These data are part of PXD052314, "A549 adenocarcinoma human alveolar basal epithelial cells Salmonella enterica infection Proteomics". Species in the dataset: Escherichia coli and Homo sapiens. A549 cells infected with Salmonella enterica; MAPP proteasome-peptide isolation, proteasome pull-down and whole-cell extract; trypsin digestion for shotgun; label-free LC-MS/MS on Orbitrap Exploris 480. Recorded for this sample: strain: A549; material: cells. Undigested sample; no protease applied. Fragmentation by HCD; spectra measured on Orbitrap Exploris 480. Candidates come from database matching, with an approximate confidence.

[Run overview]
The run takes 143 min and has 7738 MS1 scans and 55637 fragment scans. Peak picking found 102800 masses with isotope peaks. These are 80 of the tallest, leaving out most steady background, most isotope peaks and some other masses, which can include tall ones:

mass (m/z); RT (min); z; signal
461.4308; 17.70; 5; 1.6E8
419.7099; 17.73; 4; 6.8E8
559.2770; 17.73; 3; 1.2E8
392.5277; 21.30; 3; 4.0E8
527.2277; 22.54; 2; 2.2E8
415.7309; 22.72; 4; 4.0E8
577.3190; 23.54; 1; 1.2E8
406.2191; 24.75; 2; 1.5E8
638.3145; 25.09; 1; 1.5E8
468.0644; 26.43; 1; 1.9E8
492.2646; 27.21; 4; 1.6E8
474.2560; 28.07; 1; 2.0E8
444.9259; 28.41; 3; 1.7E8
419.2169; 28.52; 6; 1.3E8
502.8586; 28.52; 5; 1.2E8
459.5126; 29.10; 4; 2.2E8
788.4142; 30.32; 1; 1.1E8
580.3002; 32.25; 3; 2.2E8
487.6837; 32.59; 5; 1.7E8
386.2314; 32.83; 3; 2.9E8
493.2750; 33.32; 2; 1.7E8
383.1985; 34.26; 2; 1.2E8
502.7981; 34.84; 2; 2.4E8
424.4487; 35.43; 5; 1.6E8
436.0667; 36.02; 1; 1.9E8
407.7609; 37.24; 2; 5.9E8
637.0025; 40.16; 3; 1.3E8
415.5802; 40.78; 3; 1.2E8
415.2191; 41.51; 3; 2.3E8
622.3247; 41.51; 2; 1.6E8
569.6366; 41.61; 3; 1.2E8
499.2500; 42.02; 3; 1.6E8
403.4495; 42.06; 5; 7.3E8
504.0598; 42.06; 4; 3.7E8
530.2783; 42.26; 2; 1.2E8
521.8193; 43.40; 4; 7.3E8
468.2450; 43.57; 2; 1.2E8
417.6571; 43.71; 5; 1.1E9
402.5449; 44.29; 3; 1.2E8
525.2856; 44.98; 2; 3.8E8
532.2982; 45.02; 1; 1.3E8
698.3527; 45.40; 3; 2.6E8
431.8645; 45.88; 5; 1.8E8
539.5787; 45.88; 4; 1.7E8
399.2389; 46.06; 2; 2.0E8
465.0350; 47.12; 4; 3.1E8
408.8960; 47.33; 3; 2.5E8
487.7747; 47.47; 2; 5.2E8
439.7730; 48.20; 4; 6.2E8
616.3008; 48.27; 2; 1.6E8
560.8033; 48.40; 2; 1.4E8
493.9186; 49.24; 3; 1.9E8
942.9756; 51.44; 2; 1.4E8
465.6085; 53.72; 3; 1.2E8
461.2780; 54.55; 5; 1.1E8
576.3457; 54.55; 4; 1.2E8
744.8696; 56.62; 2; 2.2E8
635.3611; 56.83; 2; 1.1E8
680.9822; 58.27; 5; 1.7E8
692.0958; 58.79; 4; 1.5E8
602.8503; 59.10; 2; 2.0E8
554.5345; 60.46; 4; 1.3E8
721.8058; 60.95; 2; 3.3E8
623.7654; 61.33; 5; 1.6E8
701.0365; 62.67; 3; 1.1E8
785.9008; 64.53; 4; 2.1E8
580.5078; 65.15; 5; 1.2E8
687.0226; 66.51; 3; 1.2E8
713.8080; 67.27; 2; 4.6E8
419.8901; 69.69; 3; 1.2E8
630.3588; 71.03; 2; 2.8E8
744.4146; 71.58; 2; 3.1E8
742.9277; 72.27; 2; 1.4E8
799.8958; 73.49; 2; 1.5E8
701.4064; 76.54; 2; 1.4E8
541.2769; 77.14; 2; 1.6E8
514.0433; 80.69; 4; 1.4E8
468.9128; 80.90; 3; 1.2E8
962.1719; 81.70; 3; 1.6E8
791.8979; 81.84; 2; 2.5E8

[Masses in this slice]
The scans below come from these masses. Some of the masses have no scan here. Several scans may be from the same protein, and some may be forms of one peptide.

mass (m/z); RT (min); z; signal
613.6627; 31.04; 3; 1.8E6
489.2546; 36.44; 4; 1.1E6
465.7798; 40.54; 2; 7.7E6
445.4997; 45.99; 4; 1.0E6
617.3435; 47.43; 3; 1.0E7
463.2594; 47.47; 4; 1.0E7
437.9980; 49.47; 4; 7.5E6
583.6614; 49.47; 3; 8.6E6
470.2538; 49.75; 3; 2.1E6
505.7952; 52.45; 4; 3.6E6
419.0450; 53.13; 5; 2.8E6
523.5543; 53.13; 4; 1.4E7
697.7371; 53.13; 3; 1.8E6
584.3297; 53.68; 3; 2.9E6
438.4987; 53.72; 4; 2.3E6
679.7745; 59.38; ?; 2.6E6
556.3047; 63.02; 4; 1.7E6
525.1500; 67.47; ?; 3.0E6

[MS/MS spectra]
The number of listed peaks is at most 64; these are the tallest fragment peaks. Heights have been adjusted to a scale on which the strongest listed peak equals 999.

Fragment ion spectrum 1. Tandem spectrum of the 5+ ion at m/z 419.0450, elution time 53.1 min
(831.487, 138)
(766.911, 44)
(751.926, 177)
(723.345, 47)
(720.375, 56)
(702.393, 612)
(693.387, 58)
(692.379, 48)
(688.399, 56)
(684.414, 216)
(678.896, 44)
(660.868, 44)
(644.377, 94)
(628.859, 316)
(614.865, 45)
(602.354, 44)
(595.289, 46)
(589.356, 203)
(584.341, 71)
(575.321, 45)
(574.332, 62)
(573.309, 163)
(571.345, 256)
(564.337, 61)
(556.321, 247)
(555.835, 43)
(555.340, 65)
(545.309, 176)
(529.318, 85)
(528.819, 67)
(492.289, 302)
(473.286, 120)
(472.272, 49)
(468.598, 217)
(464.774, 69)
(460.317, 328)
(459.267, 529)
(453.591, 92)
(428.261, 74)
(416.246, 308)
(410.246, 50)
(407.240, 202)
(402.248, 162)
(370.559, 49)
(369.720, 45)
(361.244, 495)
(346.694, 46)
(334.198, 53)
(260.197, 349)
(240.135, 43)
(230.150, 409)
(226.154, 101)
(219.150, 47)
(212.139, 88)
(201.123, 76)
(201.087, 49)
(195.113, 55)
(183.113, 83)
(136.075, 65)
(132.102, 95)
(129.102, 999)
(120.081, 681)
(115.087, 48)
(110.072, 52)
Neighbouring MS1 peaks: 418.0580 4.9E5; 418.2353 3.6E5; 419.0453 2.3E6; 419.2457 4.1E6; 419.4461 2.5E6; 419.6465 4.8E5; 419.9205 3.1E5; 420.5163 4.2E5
Best candidate: ARLSQKFPKAEFVEVTKL [0.99]
Source protein: Albumin (ALB, P02769, Bos taurus), a common contaminant
Peak assignments: 120.081 = immonium F; 132.102 = y1; 183.113 = internal LS-H2O; 201.087 = internal AE; 201.123 = internal LS; 212.139 = internal TK-H2O; 226.154 = internal PK; 230.150 = internal TK; 260.197 = y2; 334.198 = b6-NH3²⁺; 361.244 = y3; 407.240 = b7-H2O²⁺; 416.246 = b7²⁺; 428.261 = b4; 460.317 = y4; 464.774 = b8²⁺; 468.598 = b12³⁺; 528.819 = b9²⁺; 529.318 = b9²⁺ 13C; 556.321 = b5; 564.337 = b10²⁺; 571.345 = y5-H2O; 589.356 = y5; 628.859 = b11²⁺; 684.414 = b6; 693.387 = b12-H2O²⁺; 702.393 = b12²⁺; 751.926 = b13²⁺; 831.487 = b7

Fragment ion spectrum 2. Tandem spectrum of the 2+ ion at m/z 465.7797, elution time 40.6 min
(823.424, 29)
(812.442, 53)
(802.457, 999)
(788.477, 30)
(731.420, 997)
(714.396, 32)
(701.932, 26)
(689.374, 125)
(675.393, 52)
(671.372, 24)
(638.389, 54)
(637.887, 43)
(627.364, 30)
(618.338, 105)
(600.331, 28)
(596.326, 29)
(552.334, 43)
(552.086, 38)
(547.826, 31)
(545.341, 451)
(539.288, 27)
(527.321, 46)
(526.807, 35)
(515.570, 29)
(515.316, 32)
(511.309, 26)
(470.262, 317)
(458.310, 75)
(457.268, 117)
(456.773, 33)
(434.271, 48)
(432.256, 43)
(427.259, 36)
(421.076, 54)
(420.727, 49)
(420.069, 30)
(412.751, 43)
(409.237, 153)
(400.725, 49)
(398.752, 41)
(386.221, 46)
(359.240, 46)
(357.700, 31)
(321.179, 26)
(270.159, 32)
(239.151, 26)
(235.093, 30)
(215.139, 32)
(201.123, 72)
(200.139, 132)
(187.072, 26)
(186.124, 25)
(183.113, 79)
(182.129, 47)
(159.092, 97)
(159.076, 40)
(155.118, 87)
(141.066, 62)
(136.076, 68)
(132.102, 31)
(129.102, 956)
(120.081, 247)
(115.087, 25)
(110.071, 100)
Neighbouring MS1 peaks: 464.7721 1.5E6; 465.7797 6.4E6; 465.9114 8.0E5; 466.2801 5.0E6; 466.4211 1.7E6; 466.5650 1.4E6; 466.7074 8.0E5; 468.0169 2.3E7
Best candidate: KAWSVARL [0.99]
Source protein: Albumin (ALB, P02769, Bos taurus), a common contaminant
Peak assignments: 132.102 = y1; 159.092 = immonium W; 182.129 = b2-H2O; 183.113 = b2-NH3; 200.139 = b2; 357.700 = y6-NH3²⁺; 359.240 = y3; 386.221 = b3; 456.773 = parent-H2O²⁺; 457.268 = parent-NH3²⁺; 458.310 = y4; 545.341 = y5; 714.396 = y6-NH3; 731.420 = y6; 802.457 = y7

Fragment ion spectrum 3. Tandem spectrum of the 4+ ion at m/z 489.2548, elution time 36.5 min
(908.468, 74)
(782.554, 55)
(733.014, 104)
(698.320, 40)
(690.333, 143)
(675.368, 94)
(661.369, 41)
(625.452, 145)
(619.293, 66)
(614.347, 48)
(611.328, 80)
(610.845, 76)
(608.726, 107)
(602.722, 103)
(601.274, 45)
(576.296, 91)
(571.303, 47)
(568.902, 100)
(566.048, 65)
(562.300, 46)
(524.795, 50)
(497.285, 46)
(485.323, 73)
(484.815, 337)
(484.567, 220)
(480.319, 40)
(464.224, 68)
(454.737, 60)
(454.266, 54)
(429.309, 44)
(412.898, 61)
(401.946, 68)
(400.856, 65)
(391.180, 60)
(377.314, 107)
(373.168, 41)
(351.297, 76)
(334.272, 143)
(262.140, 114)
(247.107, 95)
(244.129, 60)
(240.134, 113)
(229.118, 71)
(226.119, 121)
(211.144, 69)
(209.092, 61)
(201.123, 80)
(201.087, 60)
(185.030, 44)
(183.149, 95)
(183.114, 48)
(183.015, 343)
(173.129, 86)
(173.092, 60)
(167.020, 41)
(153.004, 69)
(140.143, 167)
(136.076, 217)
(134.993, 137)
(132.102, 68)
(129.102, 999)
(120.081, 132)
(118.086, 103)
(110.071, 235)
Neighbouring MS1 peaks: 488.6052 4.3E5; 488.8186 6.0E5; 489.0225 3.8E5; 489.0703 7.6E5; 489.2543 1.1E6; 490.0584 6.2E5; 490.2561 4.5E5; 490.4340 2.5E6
Best candidate: DKPLLEKSHCIAEVEKD [0.98]
Source protein: Albumin (ALB, P02769, Bos taurus), a common contaminant
Peak assignments: 110.071 = immonium H; 226.119 = b2-H2O; 244.129 = b2; 262.140 = y2; 373.168 = y3-H2O; 391.180 = y3; 454.266 = b4; 524.795 = b9²⁺; 576.296 = b10²⁺; 619.293 = y5; 690.333 = y6

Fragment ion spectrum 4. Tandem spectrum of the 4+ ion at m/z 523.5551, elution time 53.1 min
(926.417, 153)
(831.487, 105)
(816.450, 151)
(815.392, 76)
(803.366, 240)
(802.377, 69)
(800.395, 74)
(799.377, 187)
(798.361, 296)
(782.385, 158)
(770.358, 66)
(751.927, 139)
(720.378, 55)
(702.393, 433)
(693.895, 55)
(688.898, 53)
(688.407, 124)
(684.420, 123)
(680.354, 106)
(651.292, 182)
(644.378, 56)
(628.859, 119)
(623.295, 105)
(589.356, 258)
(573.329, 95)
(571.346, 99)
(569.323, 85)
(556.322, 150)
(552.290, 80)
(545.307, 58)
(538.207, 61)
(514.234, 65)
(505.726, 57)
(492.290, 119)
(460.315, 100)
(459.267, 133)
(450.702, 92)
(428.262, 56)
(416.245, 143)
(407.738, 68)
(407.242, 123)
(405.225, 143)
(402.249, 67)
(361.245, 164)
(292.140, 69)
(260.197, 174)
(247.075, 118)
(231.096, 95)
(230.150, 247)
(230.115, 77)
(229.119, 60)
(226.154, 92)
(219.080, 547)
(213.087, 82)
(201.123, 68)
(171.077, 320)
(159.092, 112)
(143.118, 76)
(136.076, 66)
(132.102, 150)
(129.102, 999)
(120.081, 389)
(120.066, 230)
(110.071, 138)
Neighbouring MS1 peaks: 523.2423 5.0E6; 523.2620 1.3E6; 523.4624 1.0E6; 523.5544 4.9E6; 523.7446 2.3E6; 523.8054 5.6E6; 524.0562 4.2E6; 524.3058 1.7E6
Same neutral mass as scan 1, at another charge and at about the same time. Shared peaks include scan 1's b11²⁺, b12²⁺, b13²⁺, y1, y2, y3, y4 and y5.
Best candidate: ARLSQKFPKAEFVEVTKL [0.99]
Source protein: Albumin (ALB, P02769, Bos taurus), a common contaminant
Peak assignments: 120.081 = immonium F; 132.102 = y1; 260.197 = y2; 361.245 = y3; 407.242 = b7-H2O²⁺; 416.245 = b7²⁺; 428.262 = b4; 460.315 = y4; 556.322 = b5; 571.346 = y5-H2O; 573.329 = y10-H2O²⁺; 589.356 = y5; 628.859 = b11²⁺; 684.420 = b6; 702.393 = b12²⁺; 751.927 = b13²⁺; 816.450 = b14²⁺; 831.487 = b7

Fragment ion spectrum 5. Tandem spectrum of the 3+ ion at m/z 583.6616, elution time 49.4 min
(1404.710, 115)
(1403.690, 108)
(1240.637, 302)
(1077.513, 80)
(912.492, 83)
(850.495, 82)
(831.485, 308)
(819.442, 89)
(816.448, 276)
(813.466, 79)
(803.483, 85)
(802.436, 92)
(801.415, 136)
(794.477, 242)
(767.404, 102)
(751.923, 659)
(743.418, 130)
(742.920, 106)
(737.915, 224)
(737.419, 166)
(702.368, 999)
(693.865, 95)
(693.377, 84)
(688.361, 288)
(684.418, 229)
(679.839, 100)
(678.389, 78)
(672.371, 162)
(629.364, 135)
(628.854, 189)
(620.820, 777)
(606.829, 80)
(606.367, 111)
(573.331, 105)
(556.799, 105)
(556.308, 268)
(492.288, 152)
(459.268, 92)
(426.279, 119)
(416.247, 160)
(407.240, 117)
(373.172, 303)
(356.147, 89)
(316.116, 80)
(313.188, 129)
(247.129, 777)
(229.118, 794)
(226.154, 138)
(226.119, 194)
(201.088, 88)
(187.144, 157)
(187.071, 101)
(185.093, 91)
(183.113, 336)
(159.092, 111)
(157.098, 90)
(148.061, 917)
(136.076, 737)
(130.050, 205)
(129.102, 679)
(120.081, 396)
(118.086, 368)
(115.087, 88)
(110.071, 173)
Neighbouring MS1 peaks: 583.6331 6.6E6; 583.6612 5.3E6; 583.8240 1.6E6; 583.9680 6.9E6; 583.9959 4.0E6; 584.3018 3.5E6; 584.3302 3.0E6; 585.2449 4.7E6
Compared with scan 1, the neutral mass is about 342.23 Da lighter. The peaks in common include that scan's b6, b7, b7²⁺, b11²⁺ and b13²⁺. Shifted by that mass: that scan's y4 to 118.086 (y1 here), y5 to 247.129 (y2 here).
Best candidate: ARLSQKFPKAEFVEV [0.90]
Source protein: Albumin (ALB, P02769, Bos taurus), a common contaminant
Peak assignments: 118.086 = y1; 120.081 = immonium F; 229.118 = y2-H2O; 247.129 = y2; 407.240 = b7-H2O²⁺; 416.247 = b7²⁺; 628.854 = b11²⁺; 672.371 = internal PKAEFV; 684.418 = b6; 742.920 = b13-H2O²⁺; 743.418 = b13-NH3²⁺; 751.923 = b13²⁺; 813.466 = b7-H2O; 816.448 = b14²⁺; 831.485 = b7

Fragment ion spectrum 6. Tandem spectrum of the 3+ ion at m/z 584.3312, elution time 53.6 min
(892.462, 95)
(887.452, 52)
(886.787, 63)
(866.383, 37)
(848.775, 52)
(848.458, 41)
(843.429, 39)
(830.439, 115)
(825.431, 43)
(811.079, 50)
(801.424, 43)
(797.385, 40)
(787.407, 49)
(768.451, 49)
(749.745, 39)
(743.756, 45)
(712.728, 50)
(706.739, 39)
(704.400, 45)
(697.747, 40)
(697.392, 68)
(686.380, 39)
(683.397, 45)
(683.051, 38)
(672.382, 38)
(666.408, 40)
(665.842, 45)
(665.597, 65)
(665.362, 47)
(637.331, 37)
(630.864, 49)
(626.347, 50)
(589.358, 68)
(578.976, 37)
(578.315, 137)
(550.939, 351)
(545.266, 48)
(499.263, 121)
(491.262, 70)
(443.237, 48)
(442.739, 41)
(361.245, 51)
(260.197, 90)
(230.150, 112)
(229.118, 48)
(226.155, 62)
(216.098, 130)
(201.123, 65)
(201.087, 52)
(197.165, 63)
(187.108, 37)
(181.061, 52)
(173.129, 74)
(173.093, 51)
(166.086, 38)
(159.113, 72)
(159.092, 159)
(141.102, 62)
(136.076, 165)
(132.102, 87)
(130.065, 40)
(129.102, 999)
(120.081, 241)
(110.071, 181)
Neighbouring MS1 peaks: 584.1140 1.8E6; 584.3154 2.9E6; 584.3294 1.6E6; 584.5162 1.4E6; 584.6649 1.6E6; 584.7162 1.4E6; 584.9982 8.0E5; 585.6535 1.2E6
Compared with scan 1, this peptide measures about 340.22 Da lighter. Shared peaks include that scan's y1, y2, y3 and y5. Shifted by that mass: scan 1's b5 to 216.098 (b2 here), b7 to 491.262 (b4 here).
Best candidate: SQKFPKAEFVEVTKL [0.99]
Source protein: Albumin (ALB, P02769, Bos taurus), a common contaminant
Peak assignments: 120.081 = immonium F; 132.102 = y1; 216.098 = b2; 260.197 = y2; 361.245 = y3; 491.262 = b4; 589.358 = y5; 630.864 = y11²⁺; 637.331 = b11-H2O²⁺; 704.400 = y12²⁺; 768.451 = y13²⁺

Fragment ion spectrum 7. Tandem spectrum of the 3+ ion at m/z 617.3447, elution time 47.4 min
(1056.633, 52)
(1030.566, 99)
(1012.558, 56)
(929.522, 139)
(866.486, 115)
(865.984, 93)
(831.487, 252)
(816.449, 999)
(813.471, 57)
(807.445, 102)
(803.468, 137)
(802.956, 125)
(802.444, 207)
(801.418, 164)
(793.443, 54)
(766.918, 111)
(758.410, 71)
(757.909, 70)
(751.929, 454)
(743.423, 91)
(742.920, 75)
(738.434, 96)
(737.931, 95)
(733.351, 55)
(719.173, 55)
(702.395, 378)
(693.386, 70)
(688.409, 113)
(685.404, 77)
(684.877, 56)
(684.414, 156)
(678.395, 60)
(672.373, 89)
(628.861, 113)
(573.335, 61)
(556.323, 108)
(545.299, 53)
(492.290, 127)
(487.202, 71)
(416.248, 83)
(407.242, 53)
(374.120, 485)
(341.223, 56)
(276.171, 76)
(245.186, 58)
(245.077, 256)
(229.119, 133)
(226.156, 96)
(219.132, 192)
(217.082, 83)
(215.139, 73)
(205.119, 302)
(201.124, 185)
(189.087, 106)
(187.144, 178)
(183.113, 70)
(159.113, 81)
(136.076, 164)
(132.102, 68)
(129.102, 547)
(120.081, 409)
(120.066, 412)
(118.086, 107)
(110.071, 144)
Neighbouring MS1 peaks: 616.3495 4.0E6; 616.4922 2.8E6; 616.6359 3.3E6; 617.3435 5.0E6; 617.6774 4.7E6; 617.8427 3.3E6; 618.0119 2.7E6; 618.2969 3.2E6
Relative to scan 5, this peptide measures about 101.05 Da heavier. The peaks in common include that scan's b6, b7, b7²⁺, b11²⁺, b13²⁺ and b14²⁺. Shifted by that mass: scan 5's y1 to 219.132 (y2 here).
Best candidate: ARLSQKFPKAEFVEVT [0.99]
Source protein: Albumin (ALB, P02769, Bos taurus), a common contaminant
Peak assignments: 120.066 = y1; 120.081 = immonium F; 201.124 = y2-H2O; 219.132 = y2; 226.156 = internal PK; 229.119 = internal VE; 276.171 = internal KF; 407.242 = b7-H2O²⁺; 416.248 = b7²⁺; 556.323 = b5; 628.861 = b11²⁺; 672.373 = internal PKAEFV; 684.414 = b6; 693.386 = b12-H2O²⁺; 702.395 = b12²⁺; 742.920 = b13-H2O²⁺; 743.423 = b13-NH3²⁺; 751.929 = b13²⁺; 807.445 = b14-H2O²⁺; 813.471 = b7-H2O; 816.449 = b14²⁺; 831.487 = b7; 865.984 = b15²⁺; 866.486 = b15²⁺ 13C; 1056.633 = b9

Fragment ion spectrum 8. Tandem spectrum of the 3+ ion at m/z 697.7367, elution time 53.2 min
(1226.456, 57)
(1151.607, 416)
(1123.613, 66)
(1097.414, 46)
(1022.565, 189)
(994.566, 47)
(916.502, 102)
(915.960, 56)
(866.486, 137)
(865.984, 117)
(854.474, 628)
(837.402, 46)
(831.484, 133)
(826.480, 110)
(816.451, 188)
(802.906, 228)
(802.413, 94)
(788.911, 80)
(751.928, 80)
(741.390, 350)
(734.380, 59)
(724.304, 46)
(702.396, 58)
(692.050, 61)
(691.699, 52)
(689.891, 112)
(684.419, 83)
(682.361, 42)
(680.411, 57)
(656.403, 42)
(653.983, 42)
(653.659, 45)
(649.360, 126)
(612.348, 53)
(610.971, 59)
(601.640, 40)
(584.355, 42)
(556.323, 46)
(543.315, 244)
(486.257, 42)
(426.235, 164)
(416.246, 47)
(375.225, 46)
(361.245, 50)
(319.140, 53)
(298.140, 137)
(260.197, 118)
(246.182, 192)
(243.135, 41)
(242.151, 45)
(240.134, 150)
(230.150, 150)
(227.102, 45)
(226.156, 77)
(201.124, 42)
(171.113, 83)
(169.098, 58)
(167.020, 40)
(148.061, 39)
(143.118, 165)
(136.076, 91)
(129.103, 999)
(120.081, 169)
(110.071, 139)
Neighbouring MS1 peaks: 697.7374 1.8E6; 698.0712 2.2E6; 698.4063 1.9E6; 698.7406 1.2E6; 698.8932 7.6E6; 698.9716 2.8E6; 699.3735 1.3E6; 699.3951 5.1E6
The same neutral mass as scan 1, at another charge and at about the same time. Recurring here: scan 1's b5, b6, b7, b7²⁺, b12²⁺, b13²⁺, y2 and y3.
Best candidate: ARLSQKFPKAEFVEVTKL [0.90]
Source protein: Albumin (ALB, P02769, Bos taurus), a common contaminant
Peak assignments: 120.081 = immonium F; 260.197 = y2; 361.245 = y3; 416.246 = b7²⁺; 556.323 = b5; 684.419 = b6; 702.396 = b12²⁺; 751.928 = b13²⁺; 816.451 = b14²⁺; 831.484 = b7; 865.984 = b15²⁺; 866.486 = b15²⁺ 13C; 916.502 = b16²⁺

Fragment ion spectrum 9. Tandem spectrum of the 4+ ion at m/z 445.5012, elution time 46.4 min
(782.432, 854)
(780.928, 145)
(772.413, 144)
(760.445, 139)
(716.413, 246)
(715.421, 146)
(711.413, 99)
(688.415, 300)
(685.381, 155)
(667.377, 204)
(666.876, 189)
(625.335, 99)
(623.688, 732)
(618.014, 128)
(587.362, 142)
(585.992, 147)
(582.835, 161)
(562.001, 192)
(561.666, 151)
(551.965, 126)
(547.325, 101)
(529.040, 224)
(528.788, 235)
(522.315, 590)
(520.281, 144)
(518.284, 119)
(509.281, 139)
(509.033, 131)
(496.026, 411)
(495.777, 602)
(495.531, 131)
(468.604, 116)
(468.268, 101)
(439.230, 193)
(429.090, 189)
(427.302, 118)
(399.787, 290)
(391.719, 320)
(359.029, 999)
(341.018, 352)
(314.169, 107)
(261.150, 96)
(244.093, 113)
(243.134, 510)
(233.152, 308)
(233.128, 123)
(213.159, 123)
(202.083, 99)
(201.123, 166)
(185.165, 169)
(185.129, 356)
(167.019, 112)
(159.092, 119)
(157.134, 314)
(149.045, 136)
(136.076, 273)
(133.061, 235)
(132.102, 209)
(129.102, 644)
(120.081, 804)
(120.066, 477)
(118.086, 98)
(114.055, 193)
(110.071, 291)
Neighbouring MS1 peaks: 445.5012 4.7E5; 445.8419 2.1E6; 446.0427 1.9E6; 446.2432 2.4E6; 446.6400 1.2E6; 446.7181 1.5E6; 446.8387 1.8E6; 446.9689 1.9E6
Against scan 7, the neutral mass is about 71.04 Da lighter. Shared peaks include that scan's y1. Moved by the same mass, divided by the ion's charge: scan 7's b7 to 760.445 (b6 here), b12²⁺ to 666.876 (b11²⁺ here), b13²⁺ to 716.413 (b12²⁺ here), b14²⁺ to 780.928 (b13²⁺ here).
Best candidate: RLSQKFPKAEFVEVT [0.90]
Source protein: Albumin (ALB, P02769, Bos taurus), a common contaminant
Peak assignments: 120.066 = y1; 120.081 = immonium F; 201.123 = y2-H2O; 666.876 = b11²⁺; 667.377 = b11²⁺ 13C; 716.413 = b12²⁺; 760.445 = b6; 772.413 = b13-NH3²⁺; 780.928 = b13²⁺

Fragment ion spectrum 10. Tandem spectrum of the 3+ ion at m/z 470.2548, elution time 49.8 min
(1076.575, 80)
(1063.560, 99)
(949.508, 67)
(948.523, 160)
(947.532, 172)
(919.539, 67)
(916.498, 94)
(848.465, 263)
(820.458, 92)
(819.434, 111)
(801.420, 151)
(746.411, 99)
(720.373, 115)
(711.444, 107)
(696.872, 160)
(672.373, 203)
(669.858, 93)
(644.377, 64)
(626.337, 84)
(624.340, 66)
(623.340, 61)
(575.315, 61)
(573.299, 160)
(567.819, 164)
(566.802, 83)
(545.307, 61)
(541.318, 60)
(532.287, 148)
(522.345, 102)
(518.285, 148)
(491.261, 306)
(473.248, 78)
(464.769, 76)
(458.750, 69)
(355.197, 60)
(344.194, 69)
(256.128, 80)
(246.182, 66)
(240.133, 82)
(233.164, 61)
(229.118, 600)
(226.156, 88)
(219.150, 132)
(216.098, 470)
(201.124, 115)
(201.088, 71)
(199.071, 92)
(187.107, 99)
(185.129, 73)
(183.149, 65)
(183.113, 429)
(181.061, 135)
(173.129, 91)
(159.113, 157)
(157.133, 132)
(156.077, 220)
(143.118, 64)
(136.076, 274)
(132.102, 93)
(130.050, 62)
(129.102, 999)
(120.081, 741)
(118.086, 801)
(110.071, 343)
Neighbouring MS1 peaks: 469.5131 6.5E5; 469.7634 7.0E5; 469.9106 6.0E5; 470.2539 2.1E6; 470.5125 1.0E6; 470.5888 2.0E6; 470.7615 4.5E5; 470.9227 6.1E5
Compared with scan 5, the neutral mass is about 340.22 Da lighter. The peaks in common include scan 5's y1. Shifted by that mass, divided by the ion's charge: scan 5's b6 to 344.194 (b3 here), b7 to 491.261 (b4 here), b11²⁺ to 458.750 (b8²⁺ here).
Best candidate: SQKFPKAEFVEV [0.99]
Source protein: Albumin (ALB, P02769, Bos taurus), a common contaminant
Peak assignments: 118.086 = y1; 120.081 = immonium F; 199.071 = b2-NH3; 216.098 = b2; 229.118 = y2-H2O; 344.194 = b3; 458.750 = b8²⁺; 473.248 = b4-H2O; 491.261 = b4; 532.287 = b9²⁺; 573.299 = b10-NH3²⁺; 672.373 = internal PKAEFV; 916.498 = b8; 1063.560 = b9

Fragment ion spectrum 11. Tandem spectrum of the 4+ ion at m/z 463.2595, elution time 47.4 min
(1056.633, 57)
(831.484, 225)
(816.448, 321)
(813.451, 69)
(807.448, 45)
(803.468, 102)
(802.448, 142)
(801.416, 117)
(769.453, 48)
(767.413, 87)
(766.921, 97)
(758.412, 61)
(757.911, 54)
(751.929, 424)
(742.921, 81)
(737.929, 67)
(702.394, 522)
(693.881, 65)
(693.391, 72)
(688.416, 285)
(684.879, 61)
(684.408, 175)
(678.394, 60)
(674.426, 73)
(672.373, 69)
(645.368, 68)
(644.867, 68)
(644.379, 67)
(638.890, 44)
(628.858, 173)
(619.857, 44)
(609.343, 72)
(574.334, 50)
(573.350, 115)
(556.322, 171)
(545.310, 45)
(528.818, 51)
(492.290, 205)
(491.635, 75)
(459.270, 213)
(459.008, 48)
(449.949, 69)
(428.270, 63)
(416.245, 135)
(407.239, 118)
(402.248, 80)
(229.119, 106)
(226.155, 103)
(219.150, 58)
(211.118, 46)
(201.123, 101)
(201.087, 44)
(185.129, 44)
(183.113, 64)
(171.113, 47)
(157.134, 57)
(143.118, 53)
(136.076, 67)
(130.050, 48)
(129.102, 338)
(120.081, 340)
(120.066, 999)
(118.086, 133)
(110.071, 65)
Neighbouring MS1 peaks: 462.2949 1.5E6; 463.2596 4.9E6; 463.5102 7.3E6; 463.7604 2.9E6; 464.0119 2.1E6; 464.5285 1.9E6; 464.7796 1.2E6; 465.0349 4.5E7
The same neutral mass as scan 7, at another charge and at about the same time. Shared peaks include scan 7's b7, b7²⁺, b9, b11²⁺, b12²⁺, b13²⁺, b14²⁺ and y1.
Best candidate: ARLSQKFPKAEFVEVT [0.99]
Source protein: Albumin (ALB, P02769, Bos taurus), a common contaminant
Peak assignments: 120.066 = y1; 120.081 = immonium F; 201.087 = internal AE; 201.123 = y2-H2O; 211.118 = b2-NH3; 226.155 = internal PK; 229.119 = internal VE; 407.239 = b7-H2O²⁺; 416.245 = b7²⁺; 459.008 = parent-NH3⁴⁺; 528.818 = b9²⁺; 556.322 = b5; 619.857 = b11-H2O²⁺; 628.858 = b11²⁺; 672.373 = internal PKAEFV; 684.408 = b6; 693.391 = b12-H2O²⁺; 693.881 = b12-NH3²⁺; 702.394 = b12²⁺; 742.921 = b13-H2O²⁺; 751.929 = b13²⁺; 807.448 = b14-H2O²⁺; 816.448 = b14²⁺; 831.484 = b7; 1056.633 = b9

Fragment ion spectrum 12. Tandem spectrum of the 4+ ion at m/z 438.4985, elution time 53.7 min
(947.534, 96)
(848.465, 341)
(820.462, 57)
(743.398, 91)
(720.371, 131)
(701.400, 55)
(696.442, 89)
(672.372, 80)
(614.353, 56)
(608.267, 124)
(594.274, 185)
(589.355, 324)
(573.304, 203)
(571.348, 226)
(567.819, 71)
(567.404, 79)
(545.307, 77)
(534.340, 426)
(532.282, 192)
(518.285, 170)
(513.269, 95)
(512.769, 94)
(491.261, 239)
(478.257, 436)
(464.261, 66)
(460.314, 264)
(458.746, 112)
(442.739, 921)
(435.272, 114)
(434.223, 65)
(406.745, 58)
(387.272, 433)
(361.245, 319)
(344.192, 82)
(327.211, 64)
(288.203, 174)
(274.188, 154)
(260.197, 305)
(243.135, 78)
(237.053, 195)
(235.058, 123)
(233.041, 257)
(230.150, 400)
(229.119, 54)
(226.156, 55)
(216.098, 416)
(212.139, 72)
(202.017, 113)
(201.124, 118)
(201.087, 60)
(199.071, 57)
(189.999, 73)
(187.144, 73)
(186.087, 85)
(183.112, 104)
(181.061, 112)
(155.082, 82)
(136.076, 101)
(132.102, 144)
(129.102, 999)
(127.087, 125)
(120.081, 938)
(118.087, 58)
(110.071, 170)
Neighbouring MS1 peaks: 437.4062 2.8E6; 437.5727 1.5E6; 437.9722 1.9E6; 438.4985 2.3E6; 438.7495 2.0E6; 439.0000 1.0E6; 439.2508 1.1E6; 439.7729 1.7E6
Same neutral mass as scan 6, at another charge and at about the same time. Recurring here: scan 6's b2, b4, y1, y2, y3 and y5.
Best candidate: SQKFPKAEFVEVTKL [0.99]
Source protein: Albumin (ALB, P02769, Bos taurus), a common contaminant
Peak assignments: 120.081 = immonium F; 132.102 = y1; 199.071 = b2-NH3; 216.098 = b2; 260.197 = y2; 344.192 = b3; 361.245 = y3; 458.746 = b8²⁺; 460.314 = y4; 491.261 = b4; 518.285 = y9²⁺; 532.282 = b9²⁺; 571.348 = y5-H2O; 573.304 = b10-NH3²⁺; 589.355 = y5; 672.372 = internal PKAEFV

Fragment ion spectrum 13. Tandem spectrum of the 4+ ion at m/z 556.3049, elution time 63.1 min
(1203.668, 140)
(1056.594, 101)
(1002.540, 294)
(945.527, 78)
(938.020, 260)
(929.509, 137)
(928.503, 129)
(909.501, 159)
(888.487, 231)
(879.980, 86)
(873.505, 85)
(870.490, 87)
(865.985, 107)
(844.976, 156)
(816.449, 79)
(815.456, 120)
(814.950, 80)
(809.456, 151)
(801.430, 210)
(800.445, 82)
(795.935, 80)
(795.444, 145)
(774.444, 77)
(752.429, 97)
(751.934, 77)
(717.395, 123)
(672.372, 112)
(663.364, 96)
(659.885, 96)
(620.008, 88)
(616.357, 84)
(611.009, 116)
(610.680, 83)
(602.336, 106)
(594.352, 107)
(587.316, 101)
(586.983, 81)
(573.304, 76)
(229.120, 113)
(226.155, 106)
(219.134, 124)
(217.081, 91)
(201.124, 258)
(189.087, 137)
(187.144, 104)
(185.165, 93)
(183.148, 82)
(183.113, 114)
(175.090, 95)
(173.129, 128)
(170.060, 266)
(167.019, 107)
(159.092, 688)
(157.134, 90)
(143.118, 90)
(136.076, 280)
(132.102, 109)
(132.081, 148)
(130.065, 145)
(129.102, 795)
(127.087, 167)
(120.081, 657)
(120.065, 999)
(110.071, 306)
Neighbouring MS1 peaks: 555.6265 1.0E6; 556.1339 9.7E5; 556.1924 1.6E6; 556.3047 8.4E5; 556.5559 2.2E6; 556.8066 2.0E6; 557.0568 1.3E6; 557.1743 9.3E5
Against scan 7, this peptide measures about 372.18 Da heavier. Shared peaks include scan 7's y1 and y2. Shifted by that mass, divided by the ion's charge: scan 7's b5 to 928.503 (b8 here), b6 to 1056.594 (b9 here), b7 to 1203.668 (b10 here), b7²⁺ to 602.336 (b10²⁺ here), b11²⁺ to 814.950 (b14²⁺ here).
Best candidate: WSVARLSQKFPKAEFVEVT [0.99]
Source protein: Albumin (ALB, P02769, Bos taurus), a common contaminant
Peak assignments: 120.065 = y1; 120.081 = immonium F; 159.092 = immonium W; 201.124 = y2-H2O; 219.134 = y2; 226.155 = internal PK; 229.120 = internal VE; 573.304 = internal PKAEF; 602.336 = b10²⁺; 672.372 = internal PKAEFV; 800.445 = b7; 814.950 = b14²⁺; 815.456 = b14²⁺ 13C; 879.980 = b15-NH3²⁺; 888.487 = b15²⁺; 928.503 = b8; 929.509 = b16-NH3²⁺; 938.020 = b16²⁺; 1002.540 = b17²⁺; 1056.594 = b9; 1203.668 = b10

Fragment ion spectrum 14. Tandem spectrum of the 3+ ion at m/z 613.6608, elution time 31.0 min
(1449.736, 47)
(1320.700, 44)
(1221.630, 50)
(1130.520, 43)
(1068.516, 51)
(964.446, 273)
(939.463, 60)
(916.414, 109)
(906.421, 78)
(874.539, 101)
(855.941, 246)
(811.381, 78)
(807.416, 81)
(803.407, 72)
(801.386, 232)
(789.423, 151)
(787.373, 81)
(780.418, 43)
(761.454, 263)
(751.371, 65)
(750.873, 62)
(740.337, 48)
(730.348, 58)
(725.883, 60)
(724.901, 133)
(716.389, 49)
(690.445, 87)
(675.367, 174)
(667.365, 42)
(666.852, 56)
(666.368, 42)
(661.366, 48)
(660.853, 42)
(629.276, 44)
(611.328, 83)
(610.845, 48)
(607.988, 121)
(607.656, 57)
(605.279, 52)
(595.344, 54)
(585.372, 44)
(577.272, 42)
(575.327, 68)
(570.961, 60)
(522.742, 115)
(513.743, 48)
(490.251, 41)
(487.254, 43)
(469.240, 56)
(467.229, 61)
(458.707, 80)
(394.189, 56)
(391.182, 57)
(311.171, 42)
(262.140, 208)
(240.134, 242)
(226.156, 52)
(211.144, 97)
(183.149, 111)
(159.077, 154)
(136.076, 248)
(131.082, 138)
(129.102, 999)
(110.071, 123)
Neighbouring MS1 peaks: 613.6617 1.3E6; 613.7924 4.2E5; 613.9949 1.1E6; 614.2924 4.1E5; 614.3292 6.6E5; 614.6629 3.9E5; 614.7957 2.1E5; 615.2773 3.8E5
Best candidate: KPLLEKSHCIAEVEKD [0.99]
Source protein: Albumin (ALB, P02769, Bos taurus), a common contaminant
Peak assignments: 110.071 = immonium H; 226.156 = b2; 262.140 = y2; 391.182 = y3; 490.251 = y4; 570.961 = y15³⁺; 575.327 = b10²⁺; 607.656 = parent-H2O³⁺; 607.988 = parent-NH3³⁺; 610.845 = b11²⁺; 666.368 = b12-H2O²⁺; 666.852 = b12-NH3²⁺; 675.367 = b12²⁺; 716.389 = b13-NH3²⁺; 724.901 = b13²⁺; 750.873 = y13²⁺; 751.371 = y13²⁺ 13C; 780.418 = b14-H2O²⁺; 789.423 = b14²⁺; 807.416 = y14²⁺; 855.941 = y15²⁺; 906.421 = y8; 1130.520 = y10

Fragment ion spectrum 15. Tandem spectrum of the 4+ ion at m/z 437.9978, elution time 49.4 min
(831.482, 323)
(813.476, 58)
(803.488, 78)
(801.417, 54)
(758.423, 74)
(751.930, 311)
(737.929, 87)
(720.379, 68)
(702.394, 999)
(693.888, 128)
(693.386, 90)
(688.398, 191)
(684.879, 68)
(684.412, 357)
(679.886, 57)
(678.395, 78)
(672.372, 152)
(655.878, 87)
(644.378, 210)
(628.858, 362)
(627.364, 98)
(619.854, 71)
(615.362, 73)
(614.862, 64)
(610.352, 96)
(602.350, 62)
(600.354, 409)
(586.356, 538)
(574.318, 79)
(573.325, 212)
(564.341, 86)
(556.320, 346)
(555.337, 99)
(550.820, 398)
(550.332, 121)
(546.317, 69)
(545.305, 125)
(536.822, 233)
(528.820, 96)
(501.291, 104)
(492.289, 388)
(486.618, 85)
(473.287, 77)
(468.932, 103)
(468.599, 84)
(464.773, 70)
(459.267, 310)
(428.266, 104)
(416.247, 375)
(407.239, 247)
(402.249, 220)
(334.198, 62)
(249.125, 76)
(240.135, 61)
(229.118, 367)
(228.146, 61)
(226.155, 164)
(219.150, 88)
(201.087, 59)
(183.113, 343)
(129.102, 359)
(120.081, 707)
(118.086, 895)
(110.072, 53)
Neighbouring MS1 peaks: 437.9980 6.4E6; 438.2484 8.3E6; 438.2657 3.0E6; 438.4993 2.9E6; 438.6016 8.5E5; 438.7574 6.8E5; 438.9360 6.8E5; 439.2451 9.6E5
Same neutral mass as scan 5, at another charge and at about the same time. Shared peaks include that scan's b6, b7, b7²⁺, b11²⁺, b13²⁺ and y1.
Best candidate: ARLSQKFPKAEFVEV [0.99]
Source protein: Albumin (ALB, P02769, Bos taurus), a common contaminant
Peak assignments: 118.086 = y1; 120.081 = immonium F; 201.087 = internal AE; 226.155 = internal PK; 228.146 = b2; 229.118 = y2-H2O; 334.198 = b6-NH3²⁺; 407.239 = b7-H2O²⁺; 416.247 = b7²⁺; 428.266 = b4; 464.773 = b8²⁺; 468.599 = b12³⁺; 468.932 = b12³⁺ 13C; 528.820 = b9²⁺; 555.337 = b10-H2O²⁺; 556.320 = b5; 564.341 = b10²⁺; 619.854 = b11-H2O²⁺; 628.858 = b11²⁺; 672.372 = internal PKAEFV; 684.412 = b6; 693.386 = b12-H2O²⁺; 693.888 = b12-NH3²⁺; 702.394 = b12²⁺; 751.930 = b13²⁺; 803.488 = a7; 813.476 = b7-H2O; 831.482 = b7

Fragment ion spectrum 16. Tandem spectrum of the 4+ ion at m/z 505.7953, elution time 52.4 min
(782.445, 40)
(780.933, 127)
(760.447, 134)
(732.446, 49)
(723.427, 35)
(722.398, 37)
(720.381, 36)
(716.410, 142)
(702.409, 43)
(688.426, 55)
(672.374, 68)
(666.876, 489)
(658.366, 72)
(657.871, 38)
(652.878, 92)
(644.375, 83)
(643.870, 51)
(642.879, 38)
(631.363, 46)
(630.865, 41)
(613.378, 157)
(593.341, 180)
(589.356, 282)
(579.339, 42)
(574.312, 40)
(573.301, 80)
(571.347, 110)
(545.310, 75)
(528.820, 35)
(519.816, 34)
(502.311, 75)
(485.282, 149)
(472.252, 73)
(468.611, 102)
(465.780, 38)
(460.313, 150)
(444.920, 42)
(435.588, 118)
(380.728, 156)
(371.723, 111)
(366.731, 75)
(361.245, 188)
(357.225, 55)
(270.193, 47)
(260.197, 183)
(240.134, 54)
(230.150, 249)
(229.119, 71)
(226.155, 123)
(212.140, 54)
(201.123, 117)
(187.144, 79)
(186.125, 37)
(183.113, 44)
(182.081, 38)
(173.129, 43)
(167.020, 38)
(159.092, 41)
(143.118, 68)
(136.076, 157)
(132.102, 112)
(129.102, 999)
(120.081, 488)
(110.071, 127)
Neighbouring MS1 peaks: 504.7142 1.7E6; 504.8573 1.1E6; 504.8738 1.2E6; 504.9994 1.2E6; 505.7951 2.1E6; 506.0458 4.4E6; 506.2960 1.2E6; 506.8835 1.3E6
Against scan 8, this peptide measures about 71.04 Da lighter. Recurring here: that scan's y2 and y3. Moved by the same mass, divided by the ion's charge: scan 8's b5 to 485.282 (b4 here), b6 to 613.378 (b5 here), b7 to 760.447 (b6 here), b7²⁺ to 380.728 (b6²⁺ here), b12²⁺ to 666.876 (b11²⁺ here).
Best candidate: RLSQKFPKAEFVEVTKL [0.99]
Source protein: Albumin (ALB, P02769, Bos taurus), a common contaminant
Peak assignments: 120.081 = immonium F; 132.102 = y1; 173.129 = internal LS-CO; 183.113 = internal LS-H2O; 201.123 = internal LS; 212.140 = internal TK-H2O; 226.155 = internal PK; 229.119 = internal VE; 230.150 = internal TK; 260.197 = y2; 270.193 = b2; 357.225 = b3; 361.245 = y3; 371.723 = b6-H2O²⁺; 380.728 = b6²⁺; 444.920 = b11³⁺; 460.313 = y4; 485.282 = b4; 519.816 = b9-H2O²⁺; 528.820 = b9²⁺; 571.347 = y5-H2O; 573.301 = internal PKAEF; 589.356 = y5; 593.341 = b10²⁺; 613.378 = b5; 630.865 = y11²⁺; 631.363 = y11²⁺ 13C; 657.871 = b11-H2O²⁺; 658.366 = b11-NH3²⁺; 666.876 = b11²⁺; 672.374 = internal PKAEFV; 688.426 = y6; 716.410 = b12²⁺; 760.447 = b6; 780.933 = b13²⁺

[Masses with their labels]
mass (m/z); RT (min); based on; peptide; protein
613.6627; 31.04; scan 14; KPLLEKSHCIAEVEKD; ALB of Bos taurus, a contaminant
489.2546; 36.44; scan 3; DKPLLEKSHCIAEVEKD; ALB of Bos taurus, a contaminant
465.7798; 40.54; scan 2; KAWSVARL; ALB of Bos taurus, a contaminant
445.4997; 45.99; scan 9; RLSQKFPKAEFVEVT; ALB of Bos taurus, a contaminant
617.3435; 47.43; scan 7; ARLSQKFPKAEFVEVT; ALB of Bos taurus, a contaminant
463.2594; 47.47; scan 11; ARLSQKFPKAEFVEVT; ALB of Bos taurus, a contaminant
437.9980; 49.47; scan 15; ARLSQKFPKAEFVEV; ALB of Bos taurus, a contaminant
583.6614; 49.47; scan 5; ARLSQKFPKAEFVEV; ALB of Bos taurus, a contaminant
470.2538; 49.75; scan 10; SQKFPKAEFVEV; ALB of Bos taurus, a contaminant
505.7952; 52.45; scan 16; RLSQKFPKAEFVEVTKL; ALB of Bos taurus, a contaminant
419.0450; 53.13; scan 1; ARLSQKFPKAEFVEVTKL; ALB of Bos taurus, a contaminant
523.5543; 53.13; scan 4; ARLSQKFPKAEFVEVTKL; ALB of Bos taurus, a contaminant
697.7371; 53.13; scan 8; ARLSQKFPKAEFVEVTKL; ALB of Bos taurus, a contaminant
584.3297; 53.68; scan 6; SQKFPKAEFVEVTKL; ALB of Bos taurus, a contaminant
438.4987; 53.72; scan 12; SQKFPKAEFVEVTKL; ALB of Bos taurus, a contaminant
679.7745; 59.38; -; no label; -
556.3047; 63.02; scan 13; WSVARLSQKFPKAEFVEVT; ALB of Bos taurus, a contaminant
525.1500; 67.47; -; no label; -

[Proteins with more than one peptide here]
- Scans 1, 2, 3, 4, 5, 6, 7, 8, 9, 10, 11, 12, 13, 14, 15 and 16: 11 peptides of Albumin (ALB, P02769, Bos taurus), a common contaminant. These scans cover residues 235-257 and 303-319 of its 607 residues.